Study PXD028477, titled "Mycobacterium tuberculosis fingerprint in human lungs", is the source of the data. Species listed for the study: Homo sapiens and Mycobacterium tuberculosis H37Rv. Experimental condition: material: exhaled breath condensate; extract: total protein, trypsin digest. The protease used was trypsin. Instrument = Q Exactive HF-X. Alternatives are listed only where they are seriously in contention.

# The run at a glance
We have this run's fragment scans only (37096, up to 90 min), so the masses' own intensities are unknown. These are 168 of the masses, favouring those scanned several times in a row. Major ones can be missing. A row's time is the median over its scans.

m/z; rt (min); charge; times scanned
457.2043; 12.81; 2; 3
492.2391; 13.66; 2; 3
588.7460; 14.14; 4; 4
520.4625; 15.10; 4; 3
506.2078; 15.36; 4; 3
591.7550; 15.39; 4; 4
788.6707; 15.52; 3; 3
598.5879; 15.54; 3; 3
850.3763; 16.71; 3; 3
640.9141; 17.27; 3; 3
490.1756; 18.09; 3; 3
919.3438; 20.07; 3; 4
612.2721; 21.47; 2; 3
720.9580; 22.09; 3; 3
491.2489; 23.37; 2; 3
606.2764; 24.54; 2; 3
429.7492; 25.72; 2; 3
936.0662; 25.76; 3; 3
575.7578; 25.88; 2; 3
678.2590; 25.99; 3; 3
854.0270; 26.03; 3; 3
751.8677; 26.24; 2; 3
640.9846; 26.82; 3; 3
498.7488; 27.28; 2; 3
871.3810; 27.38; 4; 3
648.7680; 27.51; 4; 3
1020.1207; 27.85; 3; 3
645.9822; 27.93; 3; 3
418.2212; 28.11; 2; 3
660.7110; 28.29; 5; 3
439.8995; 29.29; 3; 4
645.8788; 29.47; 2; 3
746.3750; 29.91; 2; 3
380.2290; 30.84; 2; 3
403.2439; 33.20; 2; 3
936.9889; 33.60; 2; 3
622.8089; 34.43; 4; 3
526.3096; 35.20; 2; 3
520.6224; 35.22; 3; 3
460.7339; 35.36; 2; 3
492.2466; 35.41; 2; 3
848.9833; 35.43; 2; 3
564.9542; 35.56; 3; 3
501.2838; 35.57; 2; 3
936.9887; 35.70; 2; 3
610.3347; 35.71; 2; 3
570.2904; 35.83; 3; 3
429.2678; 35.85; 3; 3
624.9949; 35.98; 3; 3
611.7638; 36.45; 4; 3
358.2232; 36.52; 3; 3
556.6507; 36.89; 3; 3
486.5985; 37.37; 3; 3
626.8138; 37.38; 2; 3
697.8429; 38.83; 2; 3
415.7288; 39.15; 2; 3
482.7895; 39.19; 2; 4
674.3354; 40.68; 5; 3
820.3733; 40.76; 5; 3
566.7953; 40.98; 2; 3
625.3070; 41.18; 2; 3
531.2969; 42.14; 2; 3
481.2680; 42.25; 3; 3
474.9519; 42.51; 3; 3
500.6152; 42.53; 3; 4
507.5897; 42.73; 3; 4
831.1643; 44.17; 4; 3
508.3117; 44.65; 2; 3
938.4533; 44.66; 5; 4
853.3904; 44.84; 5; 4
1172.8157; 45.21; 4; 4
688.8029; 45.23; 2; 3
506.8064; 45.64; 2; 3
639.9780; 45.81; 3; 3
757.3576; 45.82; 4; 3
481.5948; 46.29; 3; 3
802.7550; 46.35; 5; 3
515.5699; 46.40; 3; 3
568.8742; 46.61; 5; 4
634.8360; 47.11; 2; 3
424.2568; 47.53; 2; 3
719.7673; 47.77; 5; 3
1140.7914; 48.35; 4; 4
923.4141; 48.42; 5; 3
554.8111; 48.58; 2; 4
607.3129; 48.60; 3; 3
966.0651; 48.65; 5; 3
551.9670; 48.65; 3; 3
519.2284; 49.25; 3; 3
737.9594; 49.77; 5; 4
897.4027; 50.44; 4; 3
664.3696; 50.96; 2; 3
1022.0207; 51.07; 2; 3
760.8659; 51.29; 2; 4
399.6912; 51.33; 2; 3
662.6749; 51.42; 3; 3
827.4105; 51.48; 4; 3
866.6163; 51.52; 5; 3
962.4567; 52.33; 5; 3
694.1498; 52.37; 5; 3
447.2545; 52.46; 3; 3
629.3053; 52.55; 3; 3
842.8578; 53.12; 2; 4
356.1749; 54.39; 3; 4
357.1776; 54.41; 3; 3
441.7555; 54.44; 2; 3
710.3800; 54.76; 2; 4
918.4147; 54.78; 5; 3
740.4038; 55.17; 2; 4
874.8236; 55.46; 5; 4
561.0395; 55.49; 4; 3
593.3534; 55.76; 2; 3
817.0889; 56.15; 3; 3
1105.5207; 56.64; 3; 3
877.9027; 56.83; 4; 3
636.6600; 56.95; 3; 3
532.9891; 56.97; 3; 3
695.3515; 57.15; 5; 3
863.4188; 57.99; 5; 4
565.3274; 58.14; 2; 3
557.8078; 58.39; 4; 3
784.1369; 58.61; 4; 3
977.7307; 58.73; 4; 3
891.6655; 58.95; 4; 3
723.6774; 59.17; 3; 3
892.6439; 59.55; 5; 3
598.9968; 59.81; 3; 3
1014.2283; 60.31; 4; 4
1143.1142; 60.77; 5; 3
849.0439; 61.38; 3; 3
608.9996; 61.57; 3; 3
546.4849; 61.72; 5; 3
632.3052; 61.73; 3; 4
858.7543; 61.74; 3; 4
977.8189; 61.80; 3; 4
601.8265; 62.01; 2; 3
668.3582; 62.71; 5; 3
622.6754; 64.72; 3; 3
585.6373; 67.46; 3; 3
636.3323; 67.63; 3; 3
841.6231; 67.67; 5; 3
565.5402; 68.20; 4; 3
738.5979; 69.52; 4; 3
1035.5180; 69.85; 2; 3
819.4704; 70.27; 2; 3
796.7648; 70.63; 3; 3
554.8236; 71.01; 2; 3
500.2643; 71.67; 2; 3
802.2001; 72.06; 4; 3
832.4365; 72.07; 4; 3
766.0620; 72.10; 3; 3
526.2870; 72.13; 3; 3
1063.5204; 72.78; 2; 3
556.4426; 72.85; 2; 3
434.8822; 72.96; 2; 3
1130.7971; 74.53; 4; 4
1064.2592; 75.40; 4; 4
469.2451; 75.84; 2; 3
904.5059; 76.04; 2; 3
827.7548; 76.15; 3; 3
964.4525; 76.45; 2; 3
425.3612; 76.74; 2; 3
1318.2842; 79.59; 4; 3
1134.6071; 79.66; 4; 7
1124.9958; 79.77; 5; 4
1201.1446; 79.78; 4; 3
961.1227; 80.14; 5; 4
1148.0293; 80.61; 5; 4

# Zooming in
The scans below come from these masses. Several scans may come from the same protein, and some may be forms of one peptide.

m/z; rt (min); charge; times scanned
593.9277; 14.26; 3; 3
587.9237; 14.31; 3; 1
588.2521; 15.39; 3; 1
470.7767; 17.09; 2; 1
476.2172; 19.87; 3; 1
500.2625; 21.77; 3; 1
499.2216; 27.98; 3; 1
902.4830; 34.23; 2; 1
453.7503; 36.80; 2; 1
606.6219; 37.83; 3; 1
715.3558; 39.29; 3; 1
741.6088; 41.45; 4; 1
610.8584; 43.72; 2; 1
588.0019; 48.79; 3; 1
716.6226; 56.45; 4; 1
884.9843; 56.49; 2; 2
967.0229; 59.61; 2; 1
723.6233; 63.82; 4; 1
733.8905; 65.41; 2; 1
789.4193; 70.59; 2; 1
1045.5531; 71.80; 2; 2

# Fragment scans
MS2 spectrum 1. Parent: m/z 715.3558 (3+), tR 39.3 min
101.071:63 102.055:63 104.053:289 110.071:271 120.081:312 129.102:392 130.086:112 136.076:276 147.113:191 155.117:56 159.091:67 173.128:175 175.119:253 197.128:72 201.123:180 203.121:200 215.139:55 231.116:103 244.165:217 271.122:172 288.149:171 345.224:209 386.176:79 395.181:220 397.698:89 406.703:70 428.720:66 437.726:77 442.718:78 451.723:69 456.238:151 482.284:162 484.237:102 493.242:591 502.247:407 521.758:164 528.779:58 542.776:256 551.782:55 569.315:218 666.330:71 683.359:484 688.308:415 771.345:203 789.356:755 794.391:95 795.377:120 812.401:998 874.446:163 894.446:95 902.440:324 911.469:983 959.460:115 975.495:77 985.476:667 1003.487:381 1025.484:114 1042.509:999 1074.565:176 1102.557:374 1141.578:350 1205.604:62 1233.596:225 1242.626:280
Peak annotations:
102.06	imm E
104.05	imm M
110.07	imm H
173.13	internal-TV-CO
175.12	y1
197.13	internal-TI-H2O
201.12	internal-TV
203.12	internal-VM-CO
215.14	internal-TI
231.12	internal-VM
271.12	b2-NH3
288.15	b2
345.22	y3
386.18	b7-H2O²⁺
395.18	b7²⁺
397.70	y7-H2O²⁺
406.70	y7²⁺
442.72	b8-H2O²⁺
451.72	b8²⁺
456.24	y8²⁺
482.28	y4
493.24	b9-H2O²⁺
502.25	b9²⁺
521.76	y9²⁺
542.78	b10-H2O²⁺
551.78	b10²⁺
569.32	y5
666.33	y6-NH3
683.36	y6
688.31	b6
771.35	b7-H2O
789.36	b7
794.39	y7-H2O
795.38	y7-NH3
812.40	y7
874.45	a8
894.45	y8-NH3
902.44	b8
911.47	y8
975.50	a9
985.48	b18²⁺
1003.49	b9
1025.48	y9-NH3
1042.51	y9
1074.57	a10
1102.56	b10
1141.58	y10
1205.60	a11
1233.60	b11
1242.63	y11
Peptide: MRPSTDTITVMVENSHGLR, very high

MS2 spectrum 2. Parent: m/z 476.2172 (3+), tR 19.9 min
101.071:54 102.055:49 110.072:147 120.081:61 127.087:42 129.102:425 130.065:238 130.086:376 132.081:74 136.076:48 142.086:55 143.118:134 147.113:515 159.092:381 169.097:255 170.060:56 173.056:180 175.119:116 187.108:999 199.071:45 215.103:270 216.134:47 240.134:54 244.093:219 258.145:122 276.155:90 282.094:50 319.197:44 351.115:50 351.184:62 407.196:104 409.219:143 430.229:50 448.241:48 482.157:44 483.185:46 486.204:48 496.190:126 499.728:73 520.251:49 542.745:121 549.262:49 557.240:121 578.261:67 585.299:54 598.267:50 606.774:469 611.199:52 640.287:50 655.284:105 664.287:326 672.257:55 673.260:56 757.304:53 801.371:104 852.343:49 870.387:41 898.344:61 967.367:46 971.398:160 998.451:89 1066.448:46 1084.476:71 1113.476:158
Peak annotations: nothing assigned
Peptide: unknown

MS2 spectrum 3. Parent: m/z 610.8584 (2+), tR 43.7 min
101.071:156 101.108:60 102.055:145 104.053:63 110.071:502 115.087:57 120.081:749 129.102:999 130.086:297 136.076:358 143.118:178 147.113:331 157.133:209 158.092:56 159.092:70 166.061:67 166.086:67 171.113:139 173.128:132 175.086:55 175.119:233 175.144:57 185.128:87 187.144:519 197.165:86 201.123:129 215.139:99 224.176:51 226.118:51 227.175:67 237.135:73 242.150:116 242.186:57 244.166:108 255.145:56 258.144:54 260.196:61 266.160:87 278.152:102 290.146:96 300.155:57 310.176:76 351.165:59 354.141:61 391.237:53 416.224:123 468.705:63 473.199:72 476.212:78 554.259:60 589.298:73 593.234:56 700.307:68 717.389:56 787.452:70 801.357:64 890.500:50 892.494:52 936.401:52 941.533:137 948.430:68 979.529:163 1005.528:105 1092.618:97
Peak annotations:
101.11	a1
104.05	imm M
129.10	y1-H2O
130.09	y1-NH3
147.11	y1
159.09	imm W
224.18	b2-H2O
242.19	b2
278.15	y2
391.24	y3
717.39	b6
892.49	y7
979.53	y8
1092.62	y9
Peptide: KLSSW(ox)VLLMK, moderate

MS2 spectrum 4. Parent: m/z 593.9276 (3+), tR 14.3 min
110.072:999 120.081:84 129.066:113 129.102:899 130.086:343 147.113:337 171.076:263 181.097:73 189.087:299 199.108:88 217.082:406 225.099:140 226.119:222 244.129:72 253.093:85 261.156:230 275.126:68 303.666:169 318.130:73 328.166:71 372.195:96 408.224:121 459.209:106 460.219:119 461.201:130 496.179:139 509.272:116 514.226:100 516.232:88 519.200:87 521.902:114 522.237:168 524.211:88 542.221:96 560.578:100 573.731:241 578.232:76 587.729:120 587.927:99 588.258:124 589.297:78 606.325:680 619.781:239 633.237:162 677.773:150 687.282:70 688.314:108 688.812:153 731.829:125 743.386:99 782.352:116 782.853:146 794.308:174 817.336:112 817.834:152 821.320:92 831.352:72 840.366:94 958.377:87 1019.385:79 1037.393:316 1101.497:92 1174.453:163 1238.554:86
Peak annotations:
110.07	imm H
120.08	imm F
129.10	y1-H2O
130.09	y1-NH3
147.11	y1
181.10	internal-PT-H2O
189.09	a2
199.11	internal-PT
217.08	b2
225.10	internal-SH
244.13	y2-NH3
253.09	internal-HD
261.16	y2
275.13	internal-HH
303.67	y5²⁺
318.13	b3
372.20	y6²⁺
408.22	y3
460.22	internal-PTFN
496.18	internal-HDQD
509.27	y4
514.23	a5
519.20	b9²⁺
521.90	y13³⁺
522.24	y13³⁺ M+1
524.21	b5-H2O
542.22	b5
587.73	b10²⁺
587.93	prec-H2O³⁺
588.26	prec-NH3³⁺
589.30	y5-NH3
606.33	y5
619.78	y10²⁺
677.77	b12-H2O²⁺
688.31	y11²⁺
688.81	y11²⁺ M+1
731.83	y12²⁺
743.39	y6
782.35	y13²⁺
782.85	y13²⁺ M+1
794.31	b7
817.34	b14²⁺
817.83	b14²⁺ M+1
831.35	y14-NH3²⁺
1019.39	b9-H2O
1037.39	b9
1101.50	y9
1174.45	b10
1238.55	y10
Peptide: TDTSHHDQDHPTFNK, very high

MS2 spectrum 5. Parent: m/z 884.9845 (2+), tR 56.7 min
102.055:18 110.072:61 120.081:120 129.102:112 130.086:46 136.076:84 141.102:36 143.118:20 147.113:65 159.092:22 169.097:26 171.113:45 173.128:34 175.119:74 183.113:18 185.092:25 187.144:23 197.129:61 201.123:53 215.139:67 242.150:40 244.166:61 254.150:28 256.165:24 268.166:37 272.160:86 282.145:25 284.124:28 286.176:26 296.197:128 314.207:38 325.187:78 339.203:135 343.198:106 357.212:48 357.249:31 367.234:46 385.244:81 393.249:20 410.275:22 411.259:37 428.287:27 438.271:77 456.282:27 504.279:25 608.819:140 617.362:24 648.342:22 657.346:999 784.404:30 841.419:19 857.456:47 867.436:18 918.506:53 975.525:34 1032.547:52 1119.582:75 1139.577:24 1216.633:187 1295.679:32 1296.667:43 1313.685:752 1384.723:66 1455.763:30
Peak annotations:
102.06	imm E
120.08	imm F
141.10	internal-AP-CO
143.12	internal-VA-CO
169.10	internal-AP
171.11	internal-VA
173.13	internal-TV-CO
175.12	y1
183.11	internal-TV-H2O
185.09	internal-PS
187.14	a2
197.13	b2-H2O
201.12	internal-TV
215.14	b2
242.15	internal-VAA
254.15	internal-TVA-H2O
272.16	internal-TVA
282.15	internal-PPS
296.20	b3-H2O
314.21	b3
339.20	internal-VAAP
343.20	internal-TVAA
357.25	a4
367.23	b4-H2O
385.24	b4
428.29	a5
438.27	b5-H2O
456.28	b5
504.28	y4
608.82	y12²⁺
617.36	y5
648.34	y13-H2O²⁺
657.35	y13²⁺
918.51	y8
975.53	y9
1032.55	y10
1119.58	y11
1216.63	y12
1295.68	y13-H2O
1296.67	y13-NH3
1313.69	y13
1384.72	y14
1455.76	y15
Peptide: LTVAAPPSGGPGFLSIER, very high

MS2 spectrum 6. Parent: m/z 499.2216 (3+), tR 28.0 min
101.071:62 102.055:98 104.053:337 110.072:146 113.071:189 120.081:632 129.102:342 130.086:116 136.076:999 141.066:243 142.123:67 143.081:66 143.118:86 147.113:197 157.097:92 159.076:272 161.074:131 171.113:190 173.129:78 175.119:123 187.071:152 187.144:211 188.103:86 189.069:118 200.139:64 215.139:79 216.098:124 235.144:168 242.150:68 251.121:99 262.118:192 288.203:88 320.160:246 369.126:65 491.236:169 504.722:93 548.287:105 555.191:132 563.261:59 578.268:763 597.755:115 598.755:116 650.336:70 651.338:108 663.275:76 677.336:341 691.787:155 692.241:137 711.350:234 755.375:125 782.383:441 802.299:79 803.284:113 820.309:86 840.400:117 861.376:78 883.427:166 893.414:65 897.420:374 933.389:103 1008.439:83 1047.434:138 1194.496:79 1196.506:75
Peak annotations:
101.07	imm Q
104.05	imm M
110.07	imm H
120.08	imm F
129.10	y1-H2O
130.09	y1-NH3
143.12	a2
147.11	y1
171.11	b2
555.19	y2
563.26	b5
597.76	y7²⁺
663.28	y8²⁺
691.79	y9²⁺
692.24	y3
802.30	y4-H2O
803.28	y4-NH3
820.31	y4
933.39	y5
1047.43	y6
1194.50	y7
Peptide: LGMFNIQHC(gsh)K, high

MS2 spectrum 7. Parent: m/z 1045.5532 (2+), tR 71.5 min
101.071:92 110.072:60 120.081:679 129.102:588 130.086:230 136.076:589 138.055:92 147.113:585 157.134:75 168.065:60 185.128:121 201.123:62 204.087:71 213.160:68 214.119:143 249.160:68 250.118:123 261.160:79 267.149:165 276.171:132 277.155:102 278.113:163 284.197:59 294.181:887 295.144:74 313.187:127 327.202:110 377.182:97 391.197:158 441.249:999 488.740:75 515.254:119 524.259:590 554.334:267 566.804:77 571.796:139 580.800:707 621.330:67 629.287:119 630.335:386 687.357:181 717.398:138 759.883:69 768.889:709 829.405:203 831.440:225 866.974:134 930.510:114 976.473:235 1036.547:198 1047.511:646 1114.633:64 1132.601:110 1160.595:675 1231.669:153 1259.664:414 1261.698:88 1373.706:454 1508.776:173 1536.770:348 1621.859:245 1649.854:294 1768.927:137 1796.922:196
Peak annotations:
120.08	imm F
129.10	y1-H2O
130.09	y1-NH3
136.08	imm Y
147.11	y1
157.13	internal-AL-CO
185.13	internal-AL
201.12	internal-TV
213.16	internal-LV
214.12	internal-VN
250.12	internal-NY-CO
261.16	internal-IF
267.15	internal-FF-CO
276.17	y2-H2O
277.16	y2-NH3
278.11	internal-NY
284.20	internal-ALV
294.18	y2
295.14	internal-FF
327.20	internal-LVN
377.18	internal-VNY
391.20	internal-NYI
441.25	y3
488.74	b8²⁺
515.25	b9-H2O²⁺
524.26	b9²⁺
554.33	y4
571.80	b10-H2O²⁺
580.80	b10²⁺
621.33	b11-H2O²⁺
629.29	b5
630.34	b11²⁺
687.36	b12²⁺
717.40	y5
759.88	b13-H2O²⁺
768.89	b13²⁺
829.41	b7
831.44	y6
866.97	y14²⁺
930.51	y7
976.47	b8
1036.55	prec-H2O²⁺
1047.51	b9
1114.63	y9
1132.60	a10
1160.60	b10
1231.67	a11
1259.66	b11
1261.70	y10
1373.71	b12
1508.78	a13
1536.77	b13
1621.86	a14
1649.85	b14
1768.93	a15
1796.92	b15
Peptide: ELDRDTVFALVNYIFFK, very high

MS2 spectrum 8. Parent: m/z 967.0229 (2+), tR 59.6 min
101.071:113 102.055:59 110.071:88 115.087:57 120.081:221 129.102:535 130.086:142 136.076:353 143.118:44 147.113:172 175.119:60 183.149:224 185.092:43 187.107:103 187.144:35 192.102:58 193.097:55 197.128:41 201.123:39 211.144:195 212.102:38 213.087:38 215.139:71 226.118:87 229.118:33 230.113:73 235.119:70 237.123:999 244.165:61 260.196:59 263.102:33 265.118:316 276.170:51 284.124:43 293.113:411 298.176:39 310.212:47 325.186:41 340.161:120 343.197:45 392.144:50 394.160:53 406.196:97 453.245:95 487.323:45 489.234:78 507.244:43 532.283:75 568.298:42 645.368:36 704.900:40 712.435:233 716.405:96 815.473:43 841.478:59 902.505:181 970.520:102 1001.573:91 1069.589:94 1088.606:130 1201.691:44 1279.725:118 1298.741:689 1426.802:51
Peak annotations:
101.07	imm Q
102.06	imm E
136.08	imm Y
175.12	y1
265.12	a2
293.11	b2
298.18	internal-PLS
325.19	internal-LTQ-H2O
343.20	internal-LTQ
406.20	b3
489.23	b4-H2O
507.24	b4
532.28	y5
645.37	y6
704.90	y14-H2O²⁺
716.41	y7
815.47	y8
902.51	y9
1001.57	y10
1088.61	y11
1201.69	y12
1298.74	y13
1426.80	y14
Peptide: YELTQPLSVSVALGQTAR, very high

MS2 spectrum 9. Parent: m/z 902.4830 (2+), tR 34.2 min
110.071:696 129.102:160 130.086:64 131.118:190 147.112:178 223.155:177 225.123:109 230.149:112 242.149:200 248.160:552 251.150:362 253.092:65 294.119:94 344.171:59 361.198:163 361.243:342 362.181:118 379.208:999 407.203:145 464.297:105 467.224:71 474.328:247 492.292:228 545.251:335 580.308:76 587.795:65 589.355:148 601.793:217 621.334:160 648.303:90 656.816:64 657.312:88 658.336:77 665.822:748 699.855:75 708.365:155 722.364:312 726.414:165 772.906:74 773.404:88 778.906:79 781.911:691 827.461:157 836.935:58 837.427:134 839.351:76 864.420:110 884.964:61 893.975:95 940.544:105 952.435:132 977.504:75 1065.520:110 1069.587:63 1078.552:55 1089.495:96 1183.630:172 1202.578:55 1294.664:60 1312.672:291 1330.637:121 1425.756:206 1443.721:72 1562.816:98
Peak annotations:
110.07	imm H
129.10	y1-H2O
130.09	y1-NH3
147.11	y1
223.16	internal-HL-CO
225.12	b2-NH3
230.15	y2-H2O
242.15	b2
248.16	y2
251.15	internal-HL
253.09	internal-HD
361.20	b3-H2O
361.24	y3
362.18	b3-NH3
379.21	b3
464.30	a4
467.22	internal-LTHD
474.33	y4
492.29	b4
589.36	y5
621.33	b5
656.82	b11-H2O²⁺
657.31	b11-NH3²⁺
665.82	b11²⁺
722.36	b12²⁺
726.41	y6
772.91	y13-H2O²⁺
773.40	y13-NH3²⁺
778.91	b13²⁺
781.91	y13²⁺
827.46	y7
836.94	y14-H2O²⁺
837.43	y14-NH3²⁺
864.42	b7
893.98	prec-NH3²⁺
940.54	y8
977.50	b8
1069.59	y9
1078.55	b9
1183.63	y10
1294.66	y11-H2O
1312.67	y11
1330.64	b11
1425.76	y12
1443.72	b12
1562.82	y13
Peptide: LQHLENELTHDIITK, very high

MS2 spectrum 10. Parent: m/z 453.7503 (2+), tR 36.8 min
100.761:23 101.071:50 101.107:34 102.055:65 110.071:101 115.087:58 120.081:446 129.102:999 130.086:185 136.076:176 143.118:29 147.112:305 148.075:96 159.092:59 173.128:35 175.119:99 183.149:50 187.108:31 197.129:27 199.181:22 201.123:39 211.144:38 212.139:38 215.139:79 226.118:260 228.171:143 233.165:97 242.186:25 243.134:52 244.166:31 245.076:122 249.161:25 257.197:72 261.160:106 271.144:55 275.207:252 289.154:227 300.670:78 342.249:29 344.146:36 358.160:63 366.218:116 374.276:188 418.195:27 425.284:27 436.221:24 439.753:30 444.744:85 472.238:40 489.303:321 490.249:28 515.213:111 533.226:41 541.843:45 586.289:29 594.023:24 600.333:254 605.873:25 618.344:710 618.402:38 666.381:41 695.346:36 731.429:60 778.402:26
Peak annotations:
101.11	imm K
102.06	imm E
120.08	imm F
129.10	y1-H2O
130.09	y1-NH3
147.11	y1
148.08	a1
215.14	internal-LE-CO
228.17	internal-VK
243.13	internal-LE
245.08	internal-ED
257.20	y2-H2O
261.16	a2
271.14	b2-H2O
275.21	y2
289.15	b2
300.67	y5-H2O²⁺
344.15	internal-EDV
358.16	internal-LED
366.22	y6²⁺
374.28	y3
418.20	b3
444.74	prec-H2O²⁺
472.24	internal-EDVK
489.30	y4
515.21	b4-H2O
533.23	b4
600.33	y5-H2O
618.34	y5
731.43	y6
Peptide: (fo)-FLEDVKK, moderate

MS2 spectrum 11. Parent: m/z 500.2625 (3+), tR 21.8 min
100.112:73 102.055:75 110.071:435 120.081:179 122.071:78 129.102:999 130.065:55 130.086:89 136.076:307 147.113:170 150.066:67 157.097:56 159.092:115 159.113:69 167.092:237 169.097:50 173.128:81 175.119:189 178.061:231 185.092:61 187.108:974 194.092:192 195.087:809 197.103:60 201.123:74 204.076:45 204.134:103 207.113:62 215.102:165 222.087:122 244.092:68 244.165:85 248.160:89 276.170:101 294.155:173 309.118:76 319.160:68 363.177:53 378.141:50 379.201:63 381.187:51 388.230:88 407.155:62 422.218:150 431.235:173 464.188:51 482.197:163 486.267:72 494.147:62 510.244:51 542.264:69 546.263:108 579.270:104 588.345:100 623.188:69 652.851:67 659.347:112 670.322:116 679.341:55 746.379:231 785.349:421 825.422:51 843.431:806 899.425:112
Peak annotations:
110.07	imm H
120.08	imm F
167.09	a2
175.12	y1
195.09	b2
294.16	b3
363.18	b4-H2O
381.19	b4
422.22	y7²⁺
431.24	y3
486.27	y8²⁺
510.24	b5-H2O
546.26	y4
652.85	y11²⁺
659.35	y5
746.38	y6
825.42	y7-H2O
843.43	y7
Peptide: GHVSFKPSLDQQR, very high

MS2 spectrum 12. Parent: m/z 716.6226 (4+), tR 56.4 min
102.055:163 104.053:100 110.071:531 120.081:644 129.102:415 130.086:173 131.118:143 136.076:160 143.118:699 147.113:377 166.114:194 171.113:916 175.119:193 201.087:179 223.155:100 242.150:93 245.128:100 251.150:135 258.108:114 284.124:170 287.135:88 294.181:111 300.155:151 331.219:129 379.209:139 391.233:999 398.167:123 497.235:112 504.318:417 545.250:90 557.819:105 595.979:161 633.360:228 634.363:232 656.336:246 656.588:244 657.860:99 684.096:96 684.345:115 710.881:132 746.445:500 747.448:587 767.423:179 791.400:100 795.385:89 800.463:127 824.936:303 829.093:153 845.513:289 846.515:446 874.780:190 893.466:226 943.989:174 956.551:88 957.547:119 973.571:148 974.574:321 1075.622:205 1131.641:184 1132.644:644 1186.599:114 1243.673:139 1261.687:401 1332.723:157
Peak annotations:
102.06	imm E
110.07	imm H
120.08	imm F
166.11	y2²⁺
175.12	y1
242.15	b2
331.22	y2
379.21	b3
656.34	y21⁴⁺
656.59	y21⁴⁺ M+1
710.88	y11²⁺
767.42	y12²⁺
791.40	y19³⁺
824.94	y13²⁺
829.09	y20³⁺
874.78	y21³⁺
943.99	y15²⁺
1186.60	y19²⁺
Peptide: LQHLENELTHDIITKFLENEDRR, high
Apparently also in the isolation window: VAEGTQVLELPFK (2+), giving y1 147.11, b2 171.11, y2 294.18, b3 300.16, y3 391.23, y4 504.32, y5 633.36, y6 746.45, y7 845.51, y8 973.57, y10 1131.64

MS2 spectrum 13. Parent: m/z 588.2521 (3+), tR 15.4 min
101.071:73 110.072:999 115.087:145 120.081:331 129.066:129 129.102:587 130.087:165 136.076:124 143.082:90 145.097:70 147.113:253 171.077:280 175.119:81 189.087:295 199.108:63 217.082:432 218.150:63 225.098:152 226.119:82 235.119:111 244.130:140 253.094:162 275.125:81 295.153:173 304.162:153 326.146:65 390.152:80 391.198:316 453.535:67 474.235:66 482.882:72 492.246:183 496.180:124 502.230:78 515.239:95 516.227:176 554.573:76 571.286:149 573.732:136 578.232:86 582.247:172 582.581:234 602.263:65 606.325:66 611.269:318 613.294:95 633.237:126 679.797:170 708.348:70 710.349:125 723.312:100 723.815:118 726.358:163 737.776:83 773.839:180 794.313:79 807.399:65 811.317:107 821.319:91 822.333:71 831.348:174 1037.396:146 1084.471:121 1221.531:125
Against scan 4, this peptide measures about 17.03 Da lighter. The peaks in common include that scan's b2, b7, b9 and y1. Shifted by that mass, divided by the ion's charge: scan 4's y2 to 244.13, y3 to 391.20, y4 to 492.25, y5²⁺ to 295.15, y6 to 726.36.
Peak annotations:
101.07	imm Q
110.07	imm H
120.08	imm F
129.10	y1-H2O
130.09	y1-NH3
147.11	y1
189.09	a2
199.11	internal-PT
217.08	b2
225.10	internal-SH
226.12	y2-H2O
235.12	internal-HP
244.13	y2
253.09	internal-HD
275.13	internal-HH
295.15	y5²⁺
326.15	internal-TSH
390.15	internal-HHD
391.20	y3
474.24	y4-H2O
492.25	y4
496.18	internal-HDQD
516.23	y13³⁺
554.57	y14³⁺
571.29	y5-H2O
582.25	prec-H2O³⁺
582.58	prec-NH3³⁺
602.26	y10-H2O²⁺
611.27	y10²⁺
679.80	y11²⁺
708.35	y6-H2O
723.31	y12²⁺
723.82	y12²⁺ M+1
726.36	y6
773.84	y13²⁺
794.31	b7
831.35	y14²⁺
1037.40	b9
1084.47	y9
1221.53	y10
Peptide: TDTSHHDQDHPTFN(-nh3)K, moderate

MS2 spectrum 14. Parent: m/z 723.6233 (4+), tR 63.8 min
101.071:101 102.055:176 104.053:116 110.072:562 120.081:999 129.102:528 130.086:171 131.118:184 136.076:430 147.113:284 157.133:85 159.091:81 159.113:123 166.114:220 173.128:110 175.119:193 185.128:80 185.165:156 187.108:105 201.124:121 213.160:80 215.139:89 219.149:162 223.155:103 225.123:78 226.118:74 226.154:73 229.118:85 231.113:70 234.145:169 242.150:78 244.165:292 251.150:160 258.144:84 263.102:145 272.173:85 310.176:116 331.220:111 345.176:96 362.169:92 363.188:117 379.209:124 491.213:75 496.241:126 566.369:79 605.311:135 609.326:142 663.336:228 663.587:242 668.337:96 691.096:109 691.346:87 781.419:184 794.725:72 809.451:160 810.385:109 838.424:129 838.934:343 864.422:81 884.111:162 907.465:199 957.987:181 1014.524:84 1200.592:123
Relative to scan 12, this peptide measures about 28.00 Da heavier. Shared peaks include scan 12's b2, b3, y1, y2 and y2²⁺. Moved by the same mass, divided by the ion's charge: that scan's y12²⁺ to 781.42, y13²⁺ to 838.93, y15²⁺ to 957.99, y19²⁺ to 1200.59, y20³⁺ to 838.42.
Peak annotations:
101.07	imm Q
102.06	imm E
110.07	imm H
120.08	imm F
166.11	y2²⁺
175.12	y1
225.12	b2-NH3
242.15	b2
331.22	y2
379.21	b3
663.34	y21⁴⁺
663.59	y21⁴⁺ M+1
668.34	y10²⁺
781.42	y12²⁺
838.42	y20³⁺
838.93	y13²⁺
864.42	b7
884.11	y21³⁺
957.99	y15²⁺
1014.52	y16²⁺
1200.59	y19²⁺
Peptide: LQHLENELTHDIITK(fo)FLENEDRR, moderate; or LQHLENELTHDIIT(fo)KFLENEDRR, very low

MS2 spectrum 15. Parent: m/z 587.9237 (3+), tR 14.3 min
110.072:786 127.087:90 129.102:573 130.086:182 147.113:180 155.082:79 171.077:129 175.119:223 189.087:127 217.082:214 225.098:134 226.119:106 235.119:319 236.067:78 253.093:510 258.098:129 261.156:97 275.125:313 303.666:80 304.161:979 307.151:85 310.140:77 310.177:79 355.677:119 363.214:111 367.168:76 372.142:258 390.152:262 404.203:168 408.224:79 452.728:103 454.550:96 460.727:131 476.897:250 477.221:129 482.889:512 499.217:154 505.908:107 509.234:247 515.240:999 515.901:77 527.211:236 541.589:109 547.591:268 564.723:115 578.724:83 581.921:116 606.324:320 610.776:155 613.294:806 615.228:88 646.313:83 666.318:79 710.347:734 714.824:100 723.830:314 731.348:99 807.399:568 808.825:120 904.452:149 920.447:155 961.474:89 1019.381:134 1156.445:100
Peak annotations:
110.07	imm H
129.10	y1-H2O
130.09	y1-NH3
147.11	y1
189.09	a2
217.08	b2
261.16	y2
303.67	y5²⁺
408.22	y3
515.90	y13³⁺
578.72	b10²⁺
581.92	prec-H2O³⁺
606.32	y5
610.78	y10²⁺
1019.38	b9
1156.45	b10
Peptide: TDTSHHD(-h2o)QDHPTFNK, very low; or TDTSHHDQD(-h2o)HPTFNK, very low

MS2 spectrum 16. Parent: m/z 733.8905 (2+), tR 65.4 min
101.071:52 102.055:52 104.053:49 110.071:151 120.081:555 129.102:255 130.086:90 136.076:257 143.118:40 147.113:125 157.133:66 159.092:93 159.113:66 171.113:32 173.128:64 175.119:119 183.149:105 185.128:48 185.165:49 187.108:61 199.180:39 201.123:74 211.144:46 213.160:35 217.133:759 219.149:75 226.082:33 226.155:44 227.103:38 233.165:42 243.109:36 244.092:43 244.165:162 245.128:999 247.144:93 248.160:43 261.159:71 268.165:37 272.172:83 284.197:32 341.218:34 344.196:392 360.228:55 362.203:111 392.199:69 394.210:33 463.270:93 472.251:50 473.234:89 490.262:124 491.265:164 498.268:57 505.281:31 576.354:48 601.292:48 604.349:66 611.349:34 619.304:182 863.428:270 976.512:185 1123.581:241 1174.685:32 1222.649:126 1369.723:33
Peak annotations:
101.07	imm Q
102.06	imm E
104.05	imm M
120.08	imm F
129.10	y1-H2O
130.09	y1-NH3
147.11	y1
217.13	a2
219.15	internal-FV-CO
233.17	internal-FL-CO
243.11	internal-QN
245.13	b2
247.14	internal-FV
248.16	y2
261.16	internal-FL
344.20	b3
360.23	internal-VFL
362.20	y3
392.20	internal-FLM
394.21	internal-FVF
463.27	a4
472.25	y4-H2O
473.23	y4-NH3
490.26	y4
491.27	b4
505.28	internal-FLMI
576.35	a5
601.29	y5-H2O
604.35	b5
619.30	y5
863.43	y7
976.51	y8
1123.58	y9
1222.65	y10
1369.72	y11
Peptide: PFVFLMIEQNTK, very high

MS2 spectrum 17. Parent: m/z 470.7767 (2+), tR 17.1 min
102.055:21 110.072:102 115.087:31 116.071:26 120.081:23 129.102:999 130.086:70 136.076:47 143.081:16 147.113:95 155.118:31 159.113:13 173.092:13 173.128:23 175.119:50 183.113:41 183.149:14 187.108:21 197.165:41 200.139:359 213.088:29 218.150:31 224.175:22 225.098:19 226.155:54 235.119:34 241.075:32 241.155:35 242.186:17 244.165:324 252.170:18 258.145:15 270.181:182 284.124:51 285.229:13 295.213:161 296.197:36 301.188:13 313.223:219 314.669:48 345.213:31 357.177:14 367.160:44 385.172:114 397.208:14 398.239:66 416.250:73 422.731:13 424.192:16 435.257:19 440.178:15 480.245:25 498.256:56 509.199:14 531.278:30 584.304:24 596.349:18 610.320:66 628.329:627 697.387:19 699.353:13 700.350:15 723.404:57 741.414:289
Peak annotations:
175.12	y1
183.11	b2-NH3
200.14	b2
285.23	a3
295.21	b3-H2O
296.20	b3-NH3
313.22	b3
314.67	y5²⁺
435.26	y7²⁺
531.28	y4
628.33	y5
741.41	y6
Peptide: AKLPPVC(cam)R, moderate

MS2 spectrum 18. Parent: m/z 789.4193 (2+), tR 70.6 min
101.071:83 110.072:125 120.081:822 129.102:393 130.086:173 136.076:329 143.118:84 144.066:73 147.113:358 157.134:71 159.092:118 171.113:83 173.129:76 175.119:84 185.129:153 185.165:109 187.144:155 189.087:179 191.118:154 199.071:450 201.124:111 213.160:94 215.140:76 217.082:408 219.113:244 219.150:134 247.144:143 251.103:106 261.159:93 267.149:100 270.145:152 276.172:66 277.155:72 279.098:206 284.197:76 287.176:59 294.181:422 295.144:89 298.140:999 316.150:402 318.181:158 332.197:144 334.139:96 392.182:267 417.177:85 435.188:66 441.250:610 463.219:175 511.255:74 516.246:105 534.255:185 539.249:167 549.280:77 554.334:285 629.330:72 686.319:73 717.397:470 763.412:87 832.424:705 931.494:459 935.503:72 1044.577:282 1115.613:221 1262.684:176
Relative to scan 7, the neutral mass is about 512.27 Da lighter. Recurring here: that scan's y1, y2, y3, y4 and y5.
Peak annotations:
120.08	imm F
129.10	y1-H2O
130.09	y1-NH3
136.08	imm Y
147.11	y1
157.13	internal-AL-CO
173.13	internal-TV-CO
185.13	internal-AL
185.17	internal-LV-CO
189.09	a2
191.12	internal-FA-CO
199.07	b2-H2O
201.12	internal-TV
213.16	internal-LV
217.08	b2
219.11	internal-FA
219.15	internal-VF-CO
247.14	internal-VF
251.10	internal-N(deam)Y-CO
261.16	internal-IF
267.15	internal-FF-CO
276.17	y2-H2O
277.16	y2-NH3
279.10	internal-N(deam)Y
284.20	internal-ALV
294.18	y2
295.14	internal-FF
298.14	b3-H2O
316.15	b3
318.18	internal-VFA
332.20	internal-FAL
392.18	internal-N(deam)YI
441.25	y3
463.22	b4
516.25	b5-H2O
534.26	b5
539.25	internal-N(deam)YIF
554.33	y4
629.33	b6-H2O
717.40	y5
832.42	y6
931.49	y7
1044.58	y8
1115.61	y9
1262.68	y10
Peptide: DTVFALVN(deam)YIFFK, very high

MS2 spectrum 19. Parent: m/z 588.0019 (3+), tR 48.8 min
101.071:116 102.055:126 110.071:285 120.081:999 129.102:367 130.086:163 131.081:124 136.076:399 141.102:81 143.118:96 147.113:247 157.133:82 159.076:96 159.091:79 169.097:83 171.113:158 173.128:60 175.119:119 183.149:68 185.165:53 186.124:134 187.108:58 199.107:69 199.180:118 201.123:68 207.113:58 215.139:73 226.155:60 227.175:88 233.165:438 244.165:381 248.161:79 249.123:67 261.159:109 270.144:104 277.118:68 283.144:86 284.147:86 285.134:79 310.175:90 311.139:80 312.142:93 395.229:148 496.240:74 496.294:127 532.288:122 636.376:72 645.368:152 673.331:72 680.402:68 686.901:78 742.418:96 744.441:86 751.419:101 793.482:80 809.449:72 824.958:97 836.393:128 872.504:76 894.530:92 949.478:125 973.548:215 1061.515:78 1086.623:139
Peak annotations:
101.07	imm Q
102.06	imm E
110.07	imm H
120.08	imm F
129.10	y1-H2O
130.09	y1-NH3
147.11	y1
215.14	internal-IT
233.17	a2
248.16	y2
249.12	internal-FT
261.16	b2
277.12	internal-FE
285.13	internal-HF
395.23	y3
532.29	y4
636.38	y10²⁺
645.37	y5
686.90	y11²⁺
742.42	y12-H2O²⁺
744.44	y6
751.42	y12²⁺
824.96	y13²⁺
872.50	y7
973.55	y8
1086.62	y9
Peptide: LFETK(cam)ITQVLHFTK, moderate

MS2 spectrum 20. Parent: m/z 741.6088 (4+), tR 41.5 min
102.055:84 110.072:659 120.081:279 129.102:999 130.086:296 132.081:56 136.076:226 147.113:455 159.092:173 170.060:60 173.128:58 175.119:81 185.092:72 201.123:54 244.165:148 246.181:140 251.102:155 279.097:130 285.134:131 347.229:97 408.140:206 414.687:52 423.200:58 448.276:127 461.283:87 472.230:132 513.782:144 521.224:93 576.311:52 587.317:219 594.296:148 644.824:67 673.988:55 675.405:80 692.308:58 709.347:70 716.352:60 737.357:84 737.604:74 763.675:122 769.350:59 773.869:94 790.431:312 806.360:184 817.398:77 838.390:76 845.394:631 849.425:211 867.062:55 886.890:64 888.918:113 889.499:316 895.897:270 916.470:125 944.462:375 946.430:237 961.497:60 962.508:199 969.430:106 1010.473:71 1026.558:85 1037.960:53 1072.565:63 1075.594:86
Peak annotations:
102.06	imm E
110.07	imm H
120.08	imm F
129.10	y1-H2O
130.09	y1-NH3
147.11	y1
159.09	imm W
173.13	internal-VT-CO
201.12	internal-VT
246.18	y2
285.13	internal-FH
347.23	y3
414.69	b6-NH3²⁺
423.20	b6²⁺
448.28	y4
472.23	b3
513.78	y9²⁺
587.32	y10²⁺
594.30	b9²⁺
644.82	b10²⁺
673.99	y17³⁺
675.41	y6
692.31	b16³⁺
709.35	b11²⁺
716.35	b5
737.36	prec-NH3⁴⁺
737.60	prec-NH3⁴⁺ M+1
763.68	b18³⁺
773.87	b12²⁺
790.43	y7
806.36	b19³⁺
817.40	a6
838.39	b13²⁺
845.39	b6
886.89	b14-H2O²⁺
888.92	y15²⁺
889.50	y8
895.90	b14²⁺
916.47	a7
944.46	b7
946.43	y16²⁺
969.43	b15²⁺
1010.47	y17²⁺
1026.56	y9
1037.96	b16²⁺
1072.57	b8
Peptide: WERPFEVKDTEEEDFHVDQVTTVK, very high

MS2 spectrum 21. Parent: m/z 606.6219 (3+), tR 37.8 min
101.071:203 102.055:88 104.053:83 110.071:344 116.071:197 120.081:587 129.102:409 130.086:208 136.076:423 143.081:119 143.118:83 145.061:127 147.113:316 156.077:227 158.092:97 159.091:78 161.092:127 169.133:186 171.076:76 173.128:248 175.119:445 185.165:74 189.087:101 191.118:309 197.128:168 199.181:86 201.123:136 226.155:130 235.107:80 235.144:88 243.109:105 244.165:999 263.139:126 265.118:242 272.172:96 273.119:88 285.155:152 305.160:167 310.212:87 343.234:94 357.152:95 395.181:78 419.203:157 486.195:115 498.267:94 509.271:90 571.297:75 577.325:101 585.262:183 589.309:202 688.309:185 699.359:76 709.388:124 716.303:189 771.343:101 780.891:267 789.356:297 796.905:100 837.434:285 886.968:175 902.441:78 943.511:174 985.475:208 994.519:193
Relative to scan 1, this peptide measures about 326.20 Da lighter. Shared peaks include that scan's b6, b7, b7²⁺ and b8. Shifted by that mass: that scan's y4 to 156.08 (y1 here), y5 to 243.11 (y2 here), y6 to 357.15 (y3 here), y7 to 486.20 (y4 here), y8 to 585.26 (y5 here).
Peak annotations:
102.06	imm E
104.05	imm M
110.07	imm H
156.08	y1
243.11	y2
357.15	y3
395.18	b7²⁺
486.20	y4
585.26	y5
688.31	b6
716.30	y6
771.34	b7-H2O
789.36	b7
902.44	b8
985.48	b9-H2O
Peptide: MRPSTDTITVMVENSH, very high

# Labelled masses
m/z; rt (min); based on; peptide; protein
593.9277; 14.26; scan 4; TDTSHHDQDHPTFNK; SERPINA1
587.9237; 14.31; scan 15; TDTSHHD(-h2o)QDHPTFNK (only a guess); SERPINA1, if the peptide is right
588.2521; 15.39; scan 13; TDTSHHDQDHPTFN(-nh3)K (uncertain); SERPINA1, if the peptide is right
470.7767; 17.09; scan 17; AKLPPVC(cam)R (uncertain); -
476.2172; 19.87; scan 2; unknown; -
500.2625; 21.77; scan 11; GHVSFKPSLDQQR; ITIH3
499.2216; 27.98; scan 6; LGMFNIQHC(gsh)K; SERPINA1
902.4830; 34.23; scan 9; LQHLENELTHDIITK; SERPINA1
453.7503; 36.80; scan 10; (fo)-FLEDVKK (uncertain); SERPINA1, if the peptide is right
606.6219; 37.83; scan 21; MRPSTDTITVMVENSH; C4B (or a close relative)
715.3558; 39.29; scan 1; MRPSTDTITVMVENSHGLR; C4B (or a close relative)
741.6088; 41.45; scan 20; WERPFEVKDTEEEDFHVDQVTTVK; SERPINA1
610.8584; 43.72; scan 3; KLSSW(ox)VLLMK (uncertain); SERPINA1, if the peptide is right
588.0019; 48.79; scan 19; LFETK(cam)ITQVLHFTK (uncertain); C4B (or a close relative), if the peptide is right
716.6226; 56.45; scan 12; LQHLENELTHDIITKFLENEDRR; SERPINA1
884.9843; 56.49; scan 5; LTVAAPPSGGPGFLSIER; C4B (or a close relative)
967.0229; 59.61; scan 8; YELTQPLSVSVALGQTAR; IGLV3-9
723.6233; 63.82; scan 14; LQHLENELTHDIITK(fo)FLENEDRR (site uncertain); SERPINA1
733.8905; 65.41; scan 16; PFVFLMIEQNTK; SERPINA1
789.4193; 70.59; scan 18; DTVFALVN(deam)YIFFK; SERPINA1
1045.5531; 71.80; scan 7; ELDRDTVFALVNYIFFK; SERPINA1

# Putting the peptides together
- Scans 1, 5 and 21: 3 peptides of Complement C4-B (C4B, P0C0L5). These scans cover residues 167-185 and 460-477 of its 1744 residues. Each could also come from a close relative. Scan 19 may belong here too.
- Scans 4, 6, 7, 9, 12, 14, 16, 18 and 20: 8 peptides of Alpha-1-antitrypsin (SERPINA1, P01009). These scans cover residues 35-49, 199-215, 218-241, 248-257, 284-306 and 393-404 of its 418 residues. Scans 3, 10, 13 and 15 may belong here too.